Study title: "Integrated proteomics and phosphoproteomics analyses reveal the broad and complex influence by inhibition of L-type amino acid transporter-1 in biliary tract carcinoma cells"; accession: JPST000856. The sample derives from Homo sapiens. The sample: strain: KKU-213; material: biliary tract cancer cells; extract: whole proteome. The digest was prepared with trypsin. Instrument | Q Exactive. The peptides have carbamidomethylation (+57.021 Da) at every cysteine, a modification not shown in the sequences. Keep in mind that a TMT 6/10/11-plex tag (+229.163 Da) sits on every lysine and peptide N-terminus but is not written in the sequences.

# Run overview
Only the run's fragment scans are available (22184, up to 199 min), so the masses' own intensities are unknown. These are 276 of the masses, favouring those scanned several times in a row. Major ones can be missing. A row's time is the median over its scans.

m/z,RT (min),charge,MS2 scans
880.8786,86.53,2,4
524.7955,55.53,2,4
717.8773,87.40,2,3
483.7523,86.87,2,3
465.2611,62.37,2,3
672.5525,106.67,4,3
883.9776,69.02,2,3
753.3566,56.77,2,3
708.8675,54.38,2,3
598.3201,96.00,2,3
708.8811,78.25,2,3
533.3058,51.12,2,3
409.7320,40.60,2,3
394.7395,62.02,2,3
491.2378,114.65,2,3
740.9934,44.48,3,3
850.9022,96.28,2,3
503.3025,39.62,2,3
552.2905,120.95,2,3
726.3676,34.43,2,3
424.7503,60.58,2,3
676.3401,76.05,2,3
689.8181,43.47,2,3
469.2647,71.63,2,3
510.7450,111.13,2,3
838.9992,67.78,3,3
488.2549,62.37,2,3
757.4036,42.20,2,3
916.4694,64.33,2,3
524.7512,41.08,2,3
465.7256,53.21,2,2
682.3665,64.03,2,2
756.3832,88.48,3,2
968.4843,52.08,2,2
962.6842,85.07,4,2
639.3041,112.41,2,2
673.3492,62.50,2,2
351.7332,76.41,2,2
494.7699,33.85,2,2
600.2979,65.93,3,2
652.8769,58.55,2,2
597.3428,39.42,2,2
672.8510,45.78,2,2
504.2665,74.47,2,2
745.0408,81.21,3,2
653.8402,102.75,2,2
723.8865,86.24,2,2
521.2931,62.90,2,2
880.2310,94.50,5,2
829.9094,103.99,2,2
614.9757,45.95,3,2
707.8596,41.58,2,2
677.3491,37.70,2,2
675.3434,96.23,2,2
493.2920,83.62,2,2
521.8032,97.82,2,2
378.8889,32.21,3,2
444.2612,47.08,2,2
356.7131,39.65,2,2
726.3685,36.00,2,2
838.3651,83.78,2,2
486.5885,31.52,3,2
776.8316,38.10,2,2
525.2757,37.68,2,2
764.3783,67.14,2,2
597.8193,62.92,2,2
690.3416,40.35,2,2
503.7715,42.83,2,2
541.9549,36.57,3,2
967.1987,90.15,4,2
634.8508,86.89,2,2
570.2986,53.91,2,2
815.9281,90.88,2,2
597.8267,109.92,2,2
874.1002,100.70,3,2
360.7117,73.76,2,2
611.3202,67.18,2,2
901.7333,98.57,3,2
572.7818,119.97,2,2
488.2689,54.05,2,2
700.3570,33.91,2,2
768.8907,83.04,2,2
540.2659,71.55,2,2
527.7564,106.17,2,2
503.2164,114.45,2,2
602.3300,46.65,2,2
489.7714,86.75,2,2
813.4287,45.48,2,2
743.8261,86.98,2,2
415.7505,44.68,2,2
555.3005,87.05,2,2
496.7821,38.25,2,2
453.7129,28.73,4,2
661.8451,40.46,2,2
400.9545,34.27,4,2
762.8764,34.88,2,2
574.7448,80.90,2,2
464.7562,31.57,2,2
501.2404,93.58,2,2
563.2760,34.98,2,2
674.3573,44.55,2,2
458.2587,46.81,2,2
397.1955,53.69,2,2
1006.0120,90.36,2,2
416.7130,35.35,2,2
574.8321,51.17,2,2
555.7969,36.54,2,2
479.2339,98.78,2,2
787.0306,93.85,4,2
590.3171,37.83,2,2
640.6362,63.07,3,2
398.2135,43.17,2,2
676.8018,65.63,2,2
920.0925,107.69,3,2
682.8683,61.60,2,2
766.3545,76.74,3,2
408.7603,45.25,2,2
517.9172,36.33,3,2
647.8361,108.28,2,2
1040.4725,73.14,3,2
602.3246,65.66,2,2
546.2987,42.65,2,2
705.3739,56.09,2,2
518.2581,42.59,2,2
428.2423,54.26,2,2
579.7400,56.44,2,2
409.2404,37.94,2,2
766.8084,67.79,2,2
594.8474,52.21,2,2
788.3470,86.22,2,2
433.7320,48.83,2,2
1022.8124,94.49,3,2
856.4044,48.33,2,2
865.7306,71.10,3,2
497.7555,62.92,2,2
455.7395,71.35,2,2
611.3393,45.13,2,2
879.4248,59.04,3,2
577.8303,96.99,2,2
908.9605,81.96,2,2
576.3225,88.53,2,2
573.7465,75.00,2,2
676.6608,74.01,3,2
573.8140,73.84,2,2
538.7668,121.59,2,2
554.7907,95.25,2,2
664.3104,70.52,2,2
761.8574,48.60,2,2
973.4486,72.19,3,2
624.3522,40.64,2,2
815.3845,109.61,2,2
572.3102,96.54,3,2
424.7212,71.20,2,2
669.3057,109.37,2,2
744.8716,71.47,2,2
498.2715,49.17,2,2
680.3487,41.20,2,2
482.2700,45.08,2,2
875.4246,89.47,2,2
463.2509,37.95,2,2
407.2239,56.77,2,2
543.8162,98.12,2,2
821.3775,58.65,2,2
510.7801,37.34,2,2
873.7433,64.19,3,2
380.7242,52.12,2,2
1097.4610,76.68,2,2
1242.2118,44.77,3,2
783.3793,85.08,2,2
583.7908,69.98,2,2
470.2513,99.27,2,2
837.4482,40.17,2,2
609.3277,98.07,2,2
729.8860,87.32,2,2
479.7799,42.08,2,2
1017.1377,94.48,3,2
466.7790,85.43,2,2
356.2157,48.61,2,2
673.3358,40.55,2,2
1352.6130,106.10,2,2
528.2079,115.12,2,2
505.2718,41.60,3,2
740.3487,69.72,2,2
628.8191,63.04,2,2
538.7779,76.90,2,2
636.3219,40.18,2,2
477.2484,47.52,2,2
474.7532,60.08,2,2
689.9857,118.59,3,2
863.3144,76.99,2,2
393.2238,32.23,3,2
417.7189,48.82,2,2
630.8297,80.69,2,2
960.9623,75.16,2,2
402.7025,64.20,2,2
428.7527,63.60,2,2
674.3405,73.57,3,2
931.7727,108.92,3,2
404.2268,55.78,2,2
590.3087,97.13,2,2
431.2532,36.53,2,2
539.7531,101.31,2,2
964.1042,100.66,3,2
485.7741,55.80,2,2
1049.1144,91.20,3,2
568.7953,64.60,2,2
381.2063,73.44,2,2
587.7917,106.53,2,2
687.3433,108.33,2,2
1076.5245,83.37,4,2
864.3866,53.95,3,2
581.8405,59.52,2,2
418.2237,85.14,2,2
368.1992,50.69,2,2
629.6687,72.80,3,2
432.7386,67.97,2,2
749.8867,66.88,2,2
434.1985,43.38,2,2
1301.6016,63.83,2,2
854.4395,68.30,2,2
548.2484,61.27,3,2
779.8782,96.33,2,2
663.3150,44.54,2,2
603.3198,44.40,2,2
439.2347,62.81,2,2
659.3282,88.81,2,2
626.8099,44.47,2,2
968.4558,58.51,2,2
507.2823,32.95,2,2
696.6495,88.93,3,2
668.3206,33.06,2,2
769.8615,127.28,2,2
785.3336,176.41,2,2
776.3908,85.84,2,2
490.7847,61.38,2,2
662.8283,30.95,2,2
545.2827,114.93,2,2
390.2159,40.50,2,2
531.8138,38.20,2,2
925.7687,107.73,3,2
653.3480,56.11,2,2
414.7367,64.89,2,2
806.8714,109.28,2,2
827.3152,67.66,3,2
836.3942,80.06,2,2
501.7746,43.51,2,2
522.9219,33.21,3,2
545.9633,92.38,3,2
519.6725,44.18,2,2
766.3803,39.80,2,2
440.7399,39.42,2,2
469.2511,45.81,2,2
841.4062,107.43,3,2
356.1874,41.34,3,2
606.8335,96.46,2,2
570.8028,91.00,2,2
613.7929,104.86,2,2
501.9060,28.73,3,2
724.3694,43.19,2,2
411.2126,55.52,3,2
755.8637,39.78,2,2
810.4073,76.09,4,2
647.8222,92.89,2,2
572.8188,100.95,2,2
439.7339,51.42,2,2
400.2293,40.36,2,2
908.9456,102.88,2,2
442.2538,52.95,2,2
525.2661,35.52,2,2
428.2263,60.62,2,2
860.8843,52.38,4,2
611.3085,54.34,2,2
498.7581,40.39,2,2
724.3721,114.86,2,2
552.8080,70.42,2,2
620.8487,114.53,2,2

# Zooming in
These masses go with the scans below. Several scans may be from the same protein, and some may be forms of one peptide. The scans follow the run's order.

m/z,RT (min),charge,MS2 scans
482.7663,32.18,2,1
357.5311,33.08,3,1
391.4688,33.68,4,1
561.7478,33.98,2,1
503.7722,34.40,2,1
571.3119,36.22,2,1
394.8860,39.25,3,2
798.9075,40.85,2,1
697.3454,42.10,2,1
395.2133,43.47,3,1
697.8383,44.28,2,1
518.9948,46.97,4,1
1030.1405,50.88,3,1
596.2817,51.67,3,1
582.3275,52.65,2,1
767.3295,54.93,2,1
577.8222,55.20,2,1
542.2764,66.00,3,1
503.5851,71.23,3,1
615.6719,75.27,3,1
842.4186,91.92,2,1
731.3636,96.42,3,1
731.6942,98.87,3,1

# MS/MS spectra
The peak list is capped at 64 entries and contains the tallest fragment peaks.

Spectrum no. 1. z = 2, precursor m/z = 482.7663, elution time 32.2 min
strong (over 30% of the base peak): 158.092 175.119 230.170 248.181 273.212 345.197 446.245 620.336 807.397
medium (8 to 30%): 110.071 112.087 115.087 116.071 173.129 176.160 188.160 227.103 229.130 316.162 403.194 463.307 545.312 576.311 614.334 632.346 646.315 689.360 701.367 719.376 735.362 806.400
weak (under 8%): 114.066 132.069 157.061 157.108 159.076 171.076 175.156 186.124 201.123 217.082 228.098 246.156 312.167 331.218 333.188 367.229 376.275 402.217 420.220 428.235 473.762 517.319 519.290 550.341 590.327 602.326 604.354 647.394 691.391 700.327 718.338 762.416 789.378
What each peak is:
y1 +R 175.119
y2 +A 246.156
y3 +S 333.188
y4 +S 420.220
y5 +V 519.290
y6 +T 620.336
b1 +N[Deamidated] 345.197
b2 +T 446.245
b3 +V 545.312
b4 +S 632.346
b5 +S 719.376
y1-H2O 157.108
y1-NH3 158.092
y2-NH3 229.130
y3-NH3 316.162
y4-NH3 403.194
y6-H2O 602.326
b2-H2O 428.235
b4-H2O 614.334
b5-H2O 701.367
a3 517.319
a4 604.354
precursor-H2O++ 473.762
int SA 159.076
int TV-CO 173.129
int TV 201.123
imm(R-NH3) 112.087
tag ion 230.170
Suggested sequence: N[Deamidated]TVSSAR (prob. 99%)
From: Actin-related protein 2/3 complex subunit 5 (ARPC5, O15511)

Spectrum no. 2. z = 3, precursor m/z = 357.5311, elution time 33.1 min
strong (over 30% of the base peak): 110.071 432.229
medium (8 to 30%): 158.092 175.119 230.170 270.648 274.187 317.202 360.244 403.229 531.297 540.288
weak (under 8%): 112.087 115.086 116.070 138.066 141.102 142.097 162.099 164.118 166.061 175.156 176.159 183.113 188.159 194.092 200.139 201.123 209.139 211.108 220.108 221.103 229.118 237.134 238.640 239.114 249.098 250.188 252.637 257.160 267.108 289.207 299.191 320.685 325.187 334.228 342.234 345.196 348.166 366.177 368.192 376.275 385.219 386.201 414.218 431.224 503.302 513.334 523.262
What each peak is:
y1 +R 175.119
y2 +V 274.187
y3 +E 403.229
y4 +H 540.288
y4++ 270.648
b1 +S 317.202
b2 +D 432.229
b3 +V 531.297
y1-NH3 158.092
y2-NH3 257.160
y3-H2O 385.219
y3-NH3 386.201
y4-NH3 523.262
b2-H2O 414.218
a1 289.207
a3 503.302
int EV-CO 201.123
int VH-CO 209.139
int EV-H2O 211.108
int EV 229.118
int VH 237.134
int HE-CO 239.114
int HE-H2O 249.098
int HE 267.108
int VHE-H2O 348.166
int VHE 366.177
imm(H) 110.071
imm(R-NH3) 112.087
tag ion 230.170
Suggested sequence: SDVHEVR (prob. 99%)
From: Pyruvate kinase PKM (PKM, P14618)

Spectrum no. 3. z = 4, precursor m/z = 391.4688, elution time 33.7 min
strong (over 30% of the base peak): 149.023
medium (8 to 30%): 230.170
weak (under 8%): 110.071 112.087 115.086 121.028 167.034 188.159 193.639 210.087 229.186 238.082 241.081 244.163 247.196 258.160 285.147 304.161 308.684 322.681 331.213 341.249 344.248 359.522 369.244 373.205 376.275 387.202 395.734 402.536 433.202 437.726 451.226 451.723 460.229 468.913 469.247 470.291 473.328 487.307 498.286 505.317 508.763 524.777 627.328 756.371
What each peak is:
y1 +K 376.275
y2 +E 505.317
y3++ +R 331.213
y4++ +E 395.734
y6++ +EE 524.777
b1++ +R 193.639
b2++ +E 258.160
b3++ +E 322.681
b4++ +E 387.202
b5++ +E 451.723
y2-H2O 487.307
b2-NH3 498.286
b3-NH3 627.328
b4-NH3 756.371
imm(R-NH3) 112.087
tag ion 230.170
Suggested sequence: REEEEREK (prob. 90%)
From: Luc7-like protein 3 (LUC7L3, O95232)

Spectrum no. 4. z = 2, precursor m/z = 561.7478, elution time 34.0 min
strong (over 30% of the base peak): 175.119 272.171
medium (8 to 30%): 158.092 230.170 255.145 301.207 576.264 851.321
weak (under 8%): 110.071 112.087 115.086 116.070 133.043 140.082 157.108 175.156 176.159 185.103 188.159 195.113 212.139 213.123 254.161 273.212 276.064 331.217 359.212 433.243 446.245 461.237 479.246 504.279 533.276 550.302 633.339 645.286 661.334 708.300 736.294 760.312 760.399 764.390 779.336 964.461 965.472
What each peak is:
y1 +R 175.119
y2 +P 272.171
b1 +A 301.207
b2 +C 461.237
b3 +D 576.264
b4 +C 736.294
b5 +D 851.321
y1-H2O 157.108
y1-NH3 158.092
y2-H2O 254.161
y2-NH3 255.145
a1 273.212
a2 433.243
a4 708.300
int CD 276.064
imm(R-NH3) 112.087
imm(C(cam)) 133.043
tag ion 230.170
Suggested sequence: ACDCDPR (prob. 99%)
From: Laminin subunit beta-1 (LAMB1, P07942)

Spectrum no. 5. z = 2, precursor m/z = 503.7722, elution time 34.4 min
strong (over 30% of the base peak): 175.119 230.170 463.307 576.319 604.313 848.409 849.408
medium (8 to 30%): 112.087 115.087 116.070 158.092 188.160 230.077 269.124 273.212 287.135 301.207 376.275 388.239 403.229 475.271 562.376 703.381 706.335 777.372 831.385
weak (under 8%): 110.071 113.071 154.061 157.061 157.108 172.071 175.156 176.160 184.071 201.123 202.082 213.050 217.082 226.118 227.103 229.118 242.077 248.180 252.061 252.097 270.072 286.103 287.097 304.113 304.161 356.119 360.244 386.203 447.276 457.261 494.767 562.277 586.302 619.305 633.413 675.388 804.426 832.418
What each peak is:
y1 +R 175.119
y2 +E 304.161
y3 +V 403.229
y5 +SE 619.305
y6 +S 706.335
b1 +A 301.207
b2 +S 388.239
b3 +S 475.271
b4 +E 604.313
b5 +V 703.381
b6 +E 832.418
y1-H2O 157.108
y1-NH3 158.092
y2-NH3 287.135
y3-NH3 386.203
b3-H2O 457.261
b4-H2O 586.302
a1 273.212
a2 360.244
a3 447.276
a4 576.319
a5 675.388
a6 804.426
precursor-H2O++ 494.767
int EV-CO 201.123
int SE 217.082
int EV 229.118
int SSE-H2O 286.103
int SSE 304.113
imm(R-NH3) 112.087
tag ion 230.170
Suggested sequence: ASSEVER (prob. 99%)
From: Oxysterol-binding protein 1 (OSBP, P22059) (or a close relative)

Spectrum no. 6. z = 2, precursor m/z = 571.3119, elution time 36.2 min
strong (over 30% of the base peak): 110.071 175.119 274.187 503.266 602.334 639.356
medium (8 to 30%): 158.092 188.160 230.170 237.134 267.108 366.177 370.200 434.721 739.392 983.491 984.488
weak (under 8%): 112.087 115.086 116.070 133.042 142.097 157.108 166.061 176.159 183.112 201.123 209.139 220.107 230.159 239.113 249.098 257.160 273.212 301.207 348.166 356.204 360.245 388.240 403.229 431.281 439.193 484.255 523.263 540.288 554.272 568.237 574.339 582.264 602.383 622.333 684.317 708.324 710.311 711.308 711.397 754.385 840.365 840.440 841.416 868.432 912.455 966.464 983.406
Compared with scan 2, the neutral mass is about 71.04 Da heavier. Recurring here: scan 2's y1, y2, y3 and y4. Moved by the same mass: that scan's b1 to 388.240 (b2 here), b2 to 503.266 (b3 here), b3 to 602.334 (b4 here).
What each peak is:
y1 +R 175.119
y2 +V 274.187
y3 +E 403.229
y4 +H 540.288
y5 +V 639.356
y6 +D 754.385
y7 +S 841.416
b1 +A 301.207
b2 +S 388.240
b3 +D 503.266
b4 +V 602.334
b5 +H 739.392
b5++ 370.200
b6 +E 868.432
b6++ 434.721
b7++ +V 484.255
y1-H2O 157.108
y1-NH3 158.092
y2-NH3 257.160
y4-NH3 523.263
y5-NH3 622.333
a1 273.212
a2 360.245
a4 574.339
a5 711.397
a6 840.440
int VH-CO 209.139
int VH 237.134
int HE-CO 239.113
int HE-H2O 249.098
int HE 267.108
int VHE-H2O 348.166
int VHE 366.177
int SDVH 439.193
imm(H) 110.071
imm(R-NH3) 112.087
tag ion 230.170
Suggested sequence: ASDVHEVR (prob. 99%)
From: Pyruvate kinase PKM (PKM, P14618)

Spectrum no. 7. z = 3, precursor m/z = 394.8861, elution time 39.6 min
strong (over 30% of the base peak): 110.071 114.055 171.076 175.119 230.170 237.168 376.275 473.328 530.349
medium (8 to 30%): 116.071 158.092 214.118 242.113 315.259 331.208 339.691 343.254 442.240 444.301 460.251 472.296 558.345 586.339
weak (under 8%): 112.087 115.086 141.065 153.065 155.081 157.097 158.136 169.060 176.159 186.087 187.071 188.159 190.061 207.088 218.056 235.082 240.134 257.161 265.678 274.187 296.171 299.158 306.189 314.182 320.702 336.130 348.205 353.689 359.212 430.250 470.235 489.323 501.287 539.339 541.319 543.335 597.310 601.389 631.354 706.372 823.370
What each peak is:
y1 +R 175.119
y2 +V 274.187
y3 +G 331.208
y4 +E 460.251
y5 +H 597.310
y5++ 299.158
b1 +I 343.254
b2 +E 472.296
b3 +N 586.339
y1-NH3 158.092
y2-NH3 257.161
y3-NH3 314.182
y4-H2O 442.240
y7-NH3 823.370
b4-NH3 706.372
b4-NH3++ 353.689
a1 315.259
a2 444.301
a3 558.345
imm(H) 110.071
imm(R-NH3) 112.087
tag ion 230.170
Suggested sequence: IENHEGVR (prob. 99%)
From: Pyruvate kinase PKM (PKM, P14618)

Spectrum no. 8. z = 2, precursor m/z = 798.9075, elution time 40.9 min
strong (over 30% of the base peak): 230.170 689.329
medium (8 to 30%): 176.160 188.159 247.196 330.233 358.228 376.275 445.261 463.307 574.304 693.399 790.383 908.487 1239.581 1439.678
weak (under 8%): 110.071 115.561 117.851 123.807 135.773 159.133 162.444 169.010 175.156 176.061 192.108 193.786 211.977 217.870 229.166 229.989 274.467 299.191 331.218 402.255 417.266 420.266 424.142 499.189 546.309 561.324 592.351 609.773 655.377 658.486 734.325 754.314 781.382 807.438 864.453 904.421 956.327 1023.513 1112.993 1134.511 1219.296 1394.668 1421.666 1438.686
What each peak is:
y1 +K 376.275
y2 +S 463.307
y3 +E 592.351
y4 +T 693.399
y5 +N 807.438
y6 +T 908.487
y7 +D 1023.513
y9 +SE 1239.581
b1 +Q 358.228
b2 +S 445.261
b3 +E 574.304
b4 +D 689.329
b5 +T 790.383
b6 +N 904.421
b8 +TE 1134.511
a1 330.233
a2 417.266
a3 546.309
tag ion 230.170
Suggested sequence: QSEDTNTESK (prob. 99%)
From: Luc7-like protein 3 (LUC7L3, O95232)

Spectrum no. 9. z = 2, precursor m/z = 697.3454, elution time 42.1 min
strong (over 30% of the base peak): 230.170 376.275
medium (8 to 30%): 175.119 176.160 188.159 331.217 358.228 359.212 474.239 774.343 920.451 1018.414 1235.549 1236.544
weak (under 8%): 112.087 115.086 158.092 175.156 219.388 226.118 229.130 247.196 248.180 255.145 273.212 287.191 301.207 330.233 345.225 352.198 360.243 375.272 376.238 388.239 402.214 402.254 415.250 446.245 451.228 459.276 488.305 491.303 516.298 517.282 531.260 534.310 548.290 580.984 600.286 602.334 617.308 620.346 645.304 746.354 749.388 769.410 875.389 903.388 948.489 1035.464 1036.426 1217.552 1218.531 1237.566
What each peak is:
y1 +K 376.275
y2 +D 491.303
y3 +E 620.346
y4 +E 749.388
y6 +GN 920.451
b1 +E 359.212
b2 +D 474.239
b3 +G 531.260
b4 +N 645.304
b5 +E 774.343
b6 +E 903.388
b7 +D 1018.414
y3-H2O 602.334
a1 331.217
a2 446.245
a4 617.308
a5 746.354
a6 875.389
tag ion 230.170
Suggested sequence: EDGNEEDK (prob. 99%)
From: Y-box-binding protein 1 (YBX1, P67809)

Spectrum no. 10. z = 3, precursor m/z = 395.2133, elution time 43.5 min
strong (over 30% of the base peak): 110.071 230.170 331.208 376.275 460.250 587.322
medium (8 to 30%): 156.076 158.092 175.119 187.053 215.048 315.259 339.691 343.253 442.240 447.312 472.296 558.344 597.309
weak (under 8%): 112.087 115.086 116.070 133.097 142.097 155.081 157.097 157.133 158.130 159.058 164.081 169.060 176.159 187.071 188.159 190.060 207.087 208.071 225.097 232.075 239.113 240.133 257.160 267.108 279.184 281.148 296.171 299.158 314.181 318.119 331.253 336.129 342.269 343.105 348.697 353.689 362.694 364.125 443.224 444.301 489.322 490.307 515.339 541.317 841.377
Compared with scan 7, the neutral mass is about 0.98 Da heavier. Shared peaks include scan 7's b1, b2, y1, y3, y4, y5 and y5++. Moved by the same mass: that scan's b3 to 587.322.
What each peak is:
y1 +R 175.119
y3 +GV 331.208
y4 +E 460.250
y5 +H 597.309
y5++ 299.158
y7 +EN[Deamidated] 841.377
b1 +I 343.253
b2 +E 472.296
b3 +N[Deamidated] 587.322
b4++ +H 362.694
y1-NH3 158.092
y2-NH3 257.160
y3-NH3 314.181
y4-H2O 442.240
y4-NH3 443.224
b4-H2O++ 353.689
a1 315.259
a2 444.301
int GV 157.097
int EG-H2O 169.060
int EG 187.071
int HE-CO 239.113
int HE 267.108
imm(H) 110.071
imm(R-NH3) 112.087
tag ion 230.170
Suggested sequence: IEN[Deamidated]HEGVR (prob. 99%)
From: Pyruvate kinase PKM (PKM, P14618)

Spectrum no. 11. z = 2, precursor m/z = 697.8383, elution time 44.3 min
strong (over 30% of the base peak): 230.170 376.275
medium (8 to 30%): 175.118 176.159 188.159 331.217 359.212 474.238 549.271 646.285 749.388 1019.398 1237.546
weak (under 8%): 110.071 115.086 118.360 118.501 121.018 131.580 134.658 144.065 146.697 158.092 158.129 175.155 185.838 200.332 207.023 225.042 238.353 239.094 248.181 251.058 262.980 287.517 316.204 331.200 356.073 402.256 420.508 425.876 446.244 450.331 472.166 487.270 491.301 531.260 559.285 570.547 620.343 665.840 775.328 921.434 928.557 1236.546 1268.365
Relative to scan 9, the neutral mass is about 0.99 Da heavier. The peaks in common include scan 9's b1, b2, b3, y1, y2, y3 and y4. Moved by the same mass: that scan's b4 to 646.285, b5 to 775.328, b7 to 1019.398, y6 to 921.434.
What each peak is:
y1 +K 376.275
y2 +D 491.301
y3 +E 620.343
y4 +E 749.388
y6 +GN[Deamidated] 921.434
b1 +E 359.212
b2 +D 474.238
b3 +G 531.260
b4 +N[Deamidated] 646.285
b5 +E 775.328
b7 +ED 1019.398
a1 331.217
a2 446.244
tag ion 230.170
Suggested sequence: EDGN[Deamidated]EEDK (prob. 99%)
From: Y-box-binding protein 1 (YBX1, P67809)

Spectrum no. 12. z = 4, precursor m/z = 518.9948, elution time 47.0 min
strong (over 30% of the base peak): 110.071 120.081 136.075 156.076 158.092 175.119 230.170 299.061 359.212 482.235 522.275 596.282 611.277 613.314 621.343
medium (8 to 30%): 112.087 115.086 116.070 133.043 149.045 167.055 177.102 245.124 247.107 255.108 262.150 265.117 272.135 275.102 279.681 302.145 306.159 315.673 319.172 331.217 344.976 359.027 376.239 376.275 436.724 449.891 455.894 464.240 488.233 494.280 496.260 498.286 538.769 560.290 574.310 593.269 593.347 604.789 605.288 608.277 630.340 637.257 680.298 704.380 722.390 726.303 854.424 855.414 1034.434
What each peak is:
y1 +R 175.119
y2 +S 262.150
y3 +G 319.172
y4 +Y 482.235
y5 +E 611.277
y6 +N[Deamidated] 726.303
b1 +E 359.212
b3 +RD 630.340
b3++ 315.673
b6++ +QGG 436.724
b8++ +FG 538.769
b9++ +D 596.282
b10+++ +R 449.891
b11+++ +N[Deamidated] 488.233
y1-NH3 158.092
y2-NH3 245.124
y3-NH3 302.145
y5-H2O 593.269
b2-NH3 498.286
b3-NH3 613.314
b6-H2O 854.424
b6-NH3 855.414
a1 331.217
int RD 272.135
imm(R-NH3) 112.087
imm(F) 120.081
imm(Y) 136.075
tag ion 230.170
Suggested sequence: ERDQGGFGDRN[Deamidated]EYGSR (prob. 70%); or ERDQGGFGDR[Deamidated]NEYGSR (prob. 30%)
The fragments leave the site open.
From: Far upstream element-binding protein 2 (KHSRP, Q92945)

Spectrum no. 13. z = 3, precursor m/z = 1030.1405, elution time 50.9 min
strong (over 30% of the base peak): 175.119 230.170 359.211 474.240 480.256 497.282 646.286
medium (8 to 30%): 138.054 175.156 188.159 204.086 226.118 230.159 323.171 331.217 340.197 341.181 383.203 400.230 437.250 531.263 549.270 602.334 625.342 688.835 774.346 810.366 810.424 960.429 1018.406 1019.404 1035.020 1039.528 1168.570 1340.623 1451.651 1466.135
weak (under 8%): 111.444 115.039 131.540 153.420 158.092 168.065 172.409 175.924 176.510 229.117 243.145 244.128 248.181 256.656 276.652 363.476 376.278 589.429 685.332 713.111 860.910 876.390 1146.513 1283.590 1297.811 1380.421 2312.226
What each peak is:
y1 +R 175.119
y3 +PQ 400.230
y4 +P 497.282
y5 +Q 625.342
y7 +GQ 810.424
y9 +TQ 1039.528
y10 +E 1168.570
y11 +D 1283.590
y12 +G 1340.623
y16++ 1035.020
b1 +E 359.211
b2 +D 474.240
b3 +G 531.263
b4 +N[Deamidated] 646.286
b7 +EED 1019.404
b8++ +K 688.835
b10++ +EN 810.366
b13++ +QGD 960.429
y1-NH3 158.092
y3-NH3 383.203
y4-NH3 480.256
y13-NH3 1451.651
a1 331.217
int QP 226.118
int QPP 323.171
int EDK 602.334
tag ion 230.170
Suggested sequence: EDGN[Deamidated]EEDKENQGDETQGQQPPQR isolated at M+1 (prob. 90%)
From: Y-box-binding protein 1 (YBX1, P67809)

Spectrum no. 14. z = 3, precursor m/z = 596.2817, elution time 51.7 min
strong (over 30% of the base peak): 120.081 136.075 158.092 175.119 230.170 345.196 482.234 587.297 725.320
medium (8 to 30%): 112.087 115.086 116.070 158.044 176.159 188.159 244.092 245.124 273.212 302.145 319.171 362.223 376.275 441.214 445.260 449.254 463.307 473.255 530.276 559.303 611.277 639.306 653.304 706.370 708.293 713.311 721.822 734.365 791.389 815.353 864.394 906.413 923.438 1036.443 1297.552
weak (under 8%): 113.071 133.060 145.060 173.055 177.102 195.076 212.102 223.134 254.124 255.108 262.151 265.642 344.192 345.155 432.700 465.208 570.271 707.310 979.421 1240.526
What each peak is:
y1 +R 175.119
y2 +S 262.151
y3 +G 319.171
y4 +Y 482.234
y5 +E 611.277
y6 +N 725.320
y7++ +R 441.214
y13++ 721.822
b1 +D 345.196
b2 +Q 473.255
b3 +G 530.276
b4 +G 587.297
b5 +F 734.365
b6 +G 791.389
b7 +D 906.413
b10++ +RNE 653.304
y1-NH3 158.092
y2-NH3 245.124
y3-NH3 302.145
y4-NH3 465.208
y6-H2O 707.310
y6-NH3 708.293
y7-NH3 864.394
y7-NH3++ 432.700
y8-NH3 979.421
y9-NH3 1036.443
y11-NH3 1240.526
y12-NH3 1297.552
y13-NH3++ 713.311
b4-NH3 570.271
a2 445.260
a4 559.303
a5 706.370
int GS 145.060
int GD 173.055
int NE 244.092
imm(R-NH3) 112.087
imm(F) 120.081
imm(Y) 136.075
tag ion 230.170
Suggested sequence: DQGGFGDRNEYGSR (prob. 99%)
From: Far upstream element-binding protein 2 (KHSRP, Q92945)

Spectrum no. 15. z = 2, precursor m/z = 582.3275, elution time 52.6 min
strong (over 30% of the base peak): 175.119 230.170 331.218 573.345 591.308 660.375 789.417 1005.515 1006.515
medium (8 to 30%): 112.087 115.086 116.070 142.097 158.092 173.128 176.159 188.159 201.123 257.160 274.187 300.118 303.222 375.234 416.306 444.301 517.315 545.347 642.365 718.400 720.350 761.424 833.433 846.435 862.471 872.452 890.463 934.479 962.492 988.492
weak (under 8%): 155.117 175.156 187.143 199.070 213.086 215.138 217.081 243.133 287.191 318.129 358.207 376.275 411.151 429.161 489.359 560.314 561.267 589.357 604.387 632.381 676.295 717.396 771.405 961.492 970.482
What each peak is:
y1 +R 175.119
y2 +V 274.187
y3 +T 375.234
y5 +SE 591.308
y6 +E 720.350
y7 +I 833.433
b1 +T 331.218
b2 +I 444.301
b3 +E 573.345
b4 +S 660.375
b5 +E 789.417
b6 +T 890.463
y1-NH3 158.092
y2-NH3 257.160
y3-NH3 358.207
b4-H2O 642.365
b5-H2O 771.405
b6-H2O 872.452
a1 303.222
a2 416.306
a3 545.347
a4 632.381
a5 761.424
a6 862.471
int TV-CO 173.128
int ES-H2O 199.070
int TV 201.123
int IE-CO 215.138
int ES 217.081
int IE 243.133
int SET-H2O 300.118
int SET 318.129
imm(R-NH3) 112.087
tag ion 230.170
Suggested sequence: TIESETVR (prob. 99%)
From: Mitochondrial import inner membrane translocase subunit TIM44 (TIMM44, O43615)

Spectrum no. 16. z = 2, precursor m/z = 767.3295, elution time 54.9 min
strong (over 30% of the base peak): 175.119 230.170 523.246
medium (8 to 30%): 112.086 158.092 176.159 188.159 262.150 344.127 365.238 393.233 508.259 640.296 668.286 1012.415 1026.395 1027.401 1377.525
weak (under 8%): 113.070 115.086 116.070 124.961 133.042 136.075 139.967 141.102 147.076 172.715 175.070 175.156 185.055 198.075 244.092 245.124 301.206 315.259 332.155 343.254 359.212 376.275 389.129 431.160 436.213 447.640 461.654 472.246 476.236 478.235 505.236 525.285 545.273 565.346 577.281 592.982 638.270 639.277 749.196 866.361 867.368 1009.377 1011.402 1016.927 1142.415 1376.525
What each peak is:
y1 +R 175.119
y2 +S 262.150
y4 +SS 436.213
y5 +S 523.246
y6 +D 638.270
y8 +PM 866.361
y9 +C 1026.395
b1 +Y 393.233
b2 +D 508.259
b3 +C 668.286
b6 +PMD 1011.402
y1-NH3 158.092
y2-NH3 245.124
y3-NH3 332.155
y5-H2O 505.236
y9-NH3 1009.377
a1 365.238
a3 640.296
int SS-CO 147.076
int SS 175.070
int PMD 344.127
int CPM 389.129
int PMDS 431.160
imm(R-NH3) 112.086
imm(C(cam)) 133.042
imm(Y) 136.075
tag ion 230.170
Suggested sequence: YDCPMDSSSSR (prob. 99%)
From: Phosphatidylinositol 4-kinase type 2-alpha (PI4K2A, Q9BTU6)

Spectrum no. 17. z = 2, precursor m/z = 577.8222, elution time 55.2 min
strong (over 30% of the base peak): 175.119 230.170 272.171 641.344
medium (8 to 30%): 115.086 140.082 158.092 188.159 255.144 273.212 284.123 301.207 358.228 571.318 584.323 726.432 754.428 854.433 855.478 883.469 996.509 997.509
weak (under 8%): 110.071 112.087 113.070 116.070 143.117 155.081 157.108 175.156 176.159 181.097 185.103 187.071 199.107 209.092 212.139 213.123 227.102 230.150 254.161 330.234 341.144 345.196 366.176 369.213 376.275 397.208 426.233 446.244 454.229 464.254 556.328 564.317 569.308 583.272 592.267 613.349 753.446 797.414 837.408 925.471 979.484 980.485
What each peak is:
y1 +R 175.119
y2 +P 272.171
y5 +GIE 571.318
y7 +PE 797.414
y8 +G 854.433
b1 +A 301.207
b2 +G 358.228
b4 +PE 584.323
b5 +G 641.344
b6 +I 754.428
b7 +E 883.469
y1-H2O 157.108
y1-NH3 158.092
y2-H2O 254.161
y2-NH3 255.144
y8-NH3 837.408
a1 273.212
a2 330.234
a4 556.328
a5 613.349
a6 726.432
a7 855.478
precursor-NH3++ 569.308
int GP 155.081
int EG 187.071
int PE-CO 199.107
int PE-H2O 209.092
int PE 227.102
int GPE 284.123
int GPEG 341.144
int PEGI 397.208
imm(R-NH3) 112.087
tag ion 230.170
Suggested sequence: AGPEGIEPR (prob. 99%)
From: Unhealthy ribosome biogenesis protein 2 homolog (URB2, Q14146)

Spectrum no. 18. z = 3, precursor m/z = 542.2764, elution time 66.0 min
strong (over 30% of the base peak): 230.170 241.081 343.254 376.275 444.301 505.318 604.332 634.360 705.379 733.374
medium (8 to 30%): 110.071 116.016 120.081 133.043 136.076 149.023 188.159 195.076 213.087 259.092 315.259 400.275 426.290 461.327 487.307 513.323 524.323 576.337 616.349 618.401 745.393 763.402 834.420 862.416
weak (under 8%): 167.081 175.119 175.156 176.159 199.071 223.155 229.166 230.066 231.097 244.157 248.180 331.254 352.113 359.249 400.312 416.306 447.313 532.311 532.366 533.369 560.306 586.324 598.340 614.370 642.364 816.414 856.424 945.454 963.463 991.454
What each peak is:
y1 +K 376.275
y2 +E 505.318
y3 +E 634.360
y4 +E 763.402
b1 +L 343.254
b2 +T 444.301
b3 +C 604.332
b4 +E 733.374
b5 +E 862.416
b6 +E 991.454
y1-NH3 359.249
y2-H2O 487.307
y2-H2O++ 244.157
y3-H2O 616.349
y4-H2O 745.393
b2-H2O 426.290
b3-H2O 586.324
a1 315.259
a2 416.306
a3 576.337
a4 705.379
a5 834.420
a6 963.463
int EE-CO 231.097
int EE-H2O 241.081
int EE 259.092
imm(C(cam)) 133.043
tag ion 230.170
Suggested sequence: LTCEEEEEK (prob. 99%)
From: SWI/SNF-related matrix-associated actin-dependent regulator of chromatin subfamily A member 4 (SMARCA4, P51532) (or a close relative)

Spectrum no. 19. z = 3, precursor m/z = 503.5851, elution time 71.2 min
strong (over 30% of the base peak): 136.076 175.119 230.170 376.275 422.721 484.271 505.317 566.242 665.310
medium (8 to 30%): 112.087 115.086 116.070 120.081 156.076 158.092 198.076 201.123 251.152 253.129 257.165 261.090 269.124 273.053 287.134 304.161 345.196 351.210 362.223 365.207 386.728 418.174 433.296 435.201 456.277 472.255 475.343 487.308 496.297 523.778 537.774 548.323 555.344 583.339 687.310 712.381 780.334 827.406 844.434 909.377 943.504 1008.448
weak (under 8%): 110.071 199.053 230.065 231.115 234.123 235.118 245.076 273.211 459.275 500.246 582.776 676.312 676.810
What each peak is:
y1 +R 175.119
y2 +E 304.161
y3 +M 435.201
y4 +M 566.242
y5 +V 665.310
y6 +D 780.334
y7 +E 909.377
y8 +V 1008.448
y9++ +R 582.776
b1 +D 345.196
b2++ +R 251.152
b4++ +VE 365.207
b5 +D 844.434
b5++ 422.721
b6 +V 943.504
b6++ 472.255
b7++ +M 537.774
y1-NH3 158.092
y2-NH3 287.134
y3-NH3 418.174
b2-NH3 484.271
b3-NH3 583.339
b4-NH3 712.381
b5-NH3 827.406
int VM 231.115
int ED 245.076
int ME 261.090
int RVED 500.246
imm(R-NH3) 112.087
tag ion 230.170
Suggested sequence: DRVEDVMMER (prob. 99%)
From: Laminin subunit beta-1 (LAMB1, P07942)

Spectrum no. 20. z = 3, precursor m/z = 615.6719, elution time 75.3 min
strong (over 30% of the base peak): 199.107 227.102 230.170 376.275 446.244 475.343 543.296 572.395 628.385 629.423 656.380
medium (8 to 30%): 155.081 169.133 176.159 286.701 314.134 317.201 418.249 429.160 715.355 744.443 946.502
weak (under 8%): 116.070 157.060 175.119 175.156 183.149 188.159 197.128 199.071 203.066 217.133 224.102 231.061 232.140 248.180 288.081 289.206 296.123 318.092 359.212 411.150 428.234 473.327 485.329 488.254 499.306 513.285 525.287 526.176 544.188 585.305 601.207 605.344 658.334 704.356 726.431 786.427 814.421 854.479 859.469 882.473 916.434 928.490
What each peak is: none made
Suggested sequence: no confident match

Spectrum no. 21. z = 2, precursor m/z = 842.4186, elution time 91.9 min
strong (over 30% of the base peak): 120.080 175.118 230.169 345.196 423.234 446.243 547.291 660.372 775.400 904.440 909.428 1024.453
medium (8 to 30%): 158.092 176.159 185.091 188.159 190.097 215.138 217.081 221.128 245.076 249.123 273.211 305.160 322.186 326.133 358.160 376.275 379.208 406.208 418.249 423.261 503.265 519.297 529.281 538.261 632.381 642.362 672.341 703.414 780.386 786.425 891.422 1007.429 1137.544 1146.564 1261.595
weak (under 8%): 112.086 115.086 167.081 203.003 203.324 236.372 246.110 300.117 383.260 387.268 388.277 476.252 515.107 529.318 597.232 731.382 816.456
What each peak is:
y1 +R 175.118
y2 +F 322.186
y3 +T 423.234
y4 +D 538.261
y6 +IE 780.386
y7 +E 909.428
y8 +N[Deamidated] 1024.453
y9 +I 1137.544
b1 +D 345.196
b2 +T 446.243
b3 +T 547.291
b4 +I 660.372
b5 +N[Deamidated] 775.400
b6 +E 904.440
b8 +IE 1146.564
b9 +D 1261.595
y1-NH3 158.092
y2-NH3 305.160
y3-NH3 406.208
y7-H2O 891.422
y8-NH3 1007.429
b3-H2O 529.281
b4-H2O 642.362
a2 418.249
a3 519.297
a4 632.381
int TI 215.138
int DT 217.081
int TF-CO 221.128
int N[Deamidated]E 245.076
int TF 249.123
int IN[Deamidated]E 358.160
imm(R-NH3) 112.086
imm(F) 120.080
tag ion 230.169
Suggested sequence: DTTIN[Deamidated]EIEDTFR (prob. 99%)
From: V-type proton ATPase subunit F (ATP6V1F, Q16864)

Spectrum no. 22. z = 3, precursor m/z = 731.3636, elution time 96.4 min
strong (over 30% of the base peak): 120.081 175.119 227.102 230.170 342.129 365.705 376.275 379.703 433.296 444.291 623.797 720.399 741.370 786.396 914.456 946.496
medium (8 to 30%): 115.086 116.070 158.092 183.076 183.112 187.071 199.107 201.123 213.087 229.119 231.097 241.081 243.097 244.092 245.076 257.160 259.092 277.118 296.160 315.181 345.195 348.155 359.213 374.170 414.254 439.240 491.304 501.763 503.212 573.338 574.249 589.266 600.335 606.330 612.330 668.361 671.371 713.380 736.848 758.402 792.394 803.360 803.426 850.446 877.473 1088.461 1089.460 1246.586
What each peak is:
y1 +R 175.119
y4 +AVV 444.291
y5 +E 573.338
y6 +F 720.399
y8 +PE 946.496
b1 +E 359.213
b3++ +RN 315.181
b4 +E 758.402
b4++ 379.703
b6++ +FP 501.763
b8 +ED 1246.586
b8++ 623.797
b10++ +PE 736.848
y1-NH3 158.092
y2-NH3 257.160
b3-NH3 612.330
b4-NH3 741.370
int PED 342.129
int FEA 348.155
int EFP 374.170
int EFPE 503.212
int PEFEA 574.249
imm(F) 120.081
tag ion 230.170
Suggested sequence: ERNEFPEDPEFEAVVR (prob. 99%)
From: Phosphatidylinositol 4-kinase type 2-alpha (PI4K2A, Q9BTU6)

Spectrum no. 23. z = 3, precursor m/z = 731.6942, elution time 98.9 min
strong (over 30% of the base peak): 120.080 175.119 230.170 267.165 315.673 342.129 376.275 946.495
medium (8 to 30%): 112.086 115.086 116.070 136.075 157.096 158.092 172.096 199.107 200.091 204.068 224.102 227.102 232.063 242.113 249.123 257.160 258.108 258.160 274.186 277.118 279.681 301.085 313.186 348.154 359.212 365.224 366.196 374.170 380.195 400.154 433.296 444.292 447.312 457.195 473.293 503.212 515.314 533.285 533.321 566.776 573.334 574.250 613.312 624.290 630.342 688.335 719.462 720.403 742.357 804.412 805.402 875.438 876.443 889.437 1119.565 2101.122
Against scan 22, this peptide measures about 0.99 Da heavier. Recurring here: that scan's b1, y1, y4, y5, y6 and y8. Shifted by that mass, divided by the ion's charge: that scan's b3++ to 315.673, b4++ to 380.195, b8++ to 624.290.
What each peak is:
y1 +R 175.119
y2 +V 274.186
y4 +AV 444.292
y5 +E 573.334
y6 +F 720.403
y8 +PE 946.495
b1 +E 359.212
b2 +R 515.314
b2++ 258.160
b3 +N[Deamidated] 630.342
b3++ 315.673
b4++ +E 380.195
b7++ +FPE 566.776
b8++ +D 624.290
y1-NH3 158.092
y2-NH3 257.160
b3-NH3 613.312
b4-NH3 742.357
int PE-CO 199.107
int PE 227.102
int EF-CO 249.123
int EF 277.118
int PED 342.129
int FEA 348.154
int EFP 374.170
int EFPE 503.212
int PEFEA 574.250
imm(R-NH3) 112.086
imm(F) 120.080
tag ion 230.170
Suggested sequence: ERN[Deamidated]EFPEDPEFEAVVR (prob. 99%)
From: Phosphatidylinositol 4-kinase type 2-alpha (PI4K2A, Q9BTU6)

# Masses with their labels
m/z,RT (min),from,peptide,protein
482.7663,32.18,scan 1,N[Deamidated]TVSSAR,ARPC5
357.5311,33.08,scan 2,SDVHEVR,PKM
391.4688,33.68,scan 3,REEEEREK,LUC7L3
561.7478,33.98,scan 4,ACDCDPR,LAMB1
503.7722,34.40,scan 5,ASSEVER,OSBP (or a close relative)
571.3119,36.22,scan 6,ASDVHEVR,PKM
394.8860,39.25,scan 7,IENHEGVR,PKM
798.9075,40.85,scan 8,QSEDTNTESK,LUC7L3
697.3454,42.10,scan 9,EDGNEEDK,YBX1
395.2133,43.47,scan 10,IEN[Deamidated]HEGVR,PKM
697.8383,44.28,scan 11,EDGN[Deamidated]EEDK,YBX1
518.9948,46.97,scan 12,ERDQGGFGDRN[Deamidated]EYGSR (site uncertain),KHSRP
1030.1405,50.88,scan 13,EDGN[Deamidated]EEDKENQGDETQGQQPPQR isolated at M+1,YBX1
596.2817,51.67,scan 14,DQGGFGDRNEYGSR,KHSRP
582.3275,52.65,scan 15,TIESETVR,TIMM44
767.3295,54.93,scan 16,YDCPMDSSSSR,PI4K2A
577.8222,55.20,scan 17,AGPEGIEPR,URB2
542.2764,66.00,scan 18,LTCEEEEEK,SMARCA4 (or a close relative)
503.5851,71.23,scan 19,DRVEDVMMER,LAMB1
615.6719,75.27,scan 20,no label,-
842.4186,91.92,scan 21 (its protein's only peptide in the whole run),DTTIN[Deamidated]EIEDTFR,ATP6V1F (rests on one peptide)
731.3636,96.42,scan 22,ERNEFPEDPEFEAVVR,PI4K2A
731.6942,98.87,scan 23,ERN[Deamidated]EFPEDPEFEAVVR,PI4K2A

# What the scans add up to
- Scans 2, 6, 7 and 10: 3 peptides of Pyruvate kinase PKM (PKM, P14618). These scans cover residues 248-255 and 271-278 of its 531 residues.
- Scans 3 and 8: 2 peptides of Luc7-like protein 3 (LUC7L3, O95232). These scans cover residues 274-281 and 399-408 of its 432 residues.
- Scans 4 and 19: 2 peptides of Laminin subunit beta-1 (LAMB1, P07942). These scans cover residues 1131-1137 and 1354-1363 of its 1786 residues.
- Scans 9, 11 and 13: 2 peptides of Y-box-binding protein 1 (YBX1, P67809). These scans cover residues 257-279 of its 324 residues.
- Scans 12 and 14: 2 peptides of Far upstream element-binding protein 2 (KHSRP, Q92945). These scans cover residues 305-320 of its 711 residues.
- Scans 16, 22 and 23: 2 peptides of Phosphatidylinositol 4-kinase type 2-alpha (PI4K2A, Q9BTU6). These scans cover residues 100-115 and 318-328 of its 479 residues.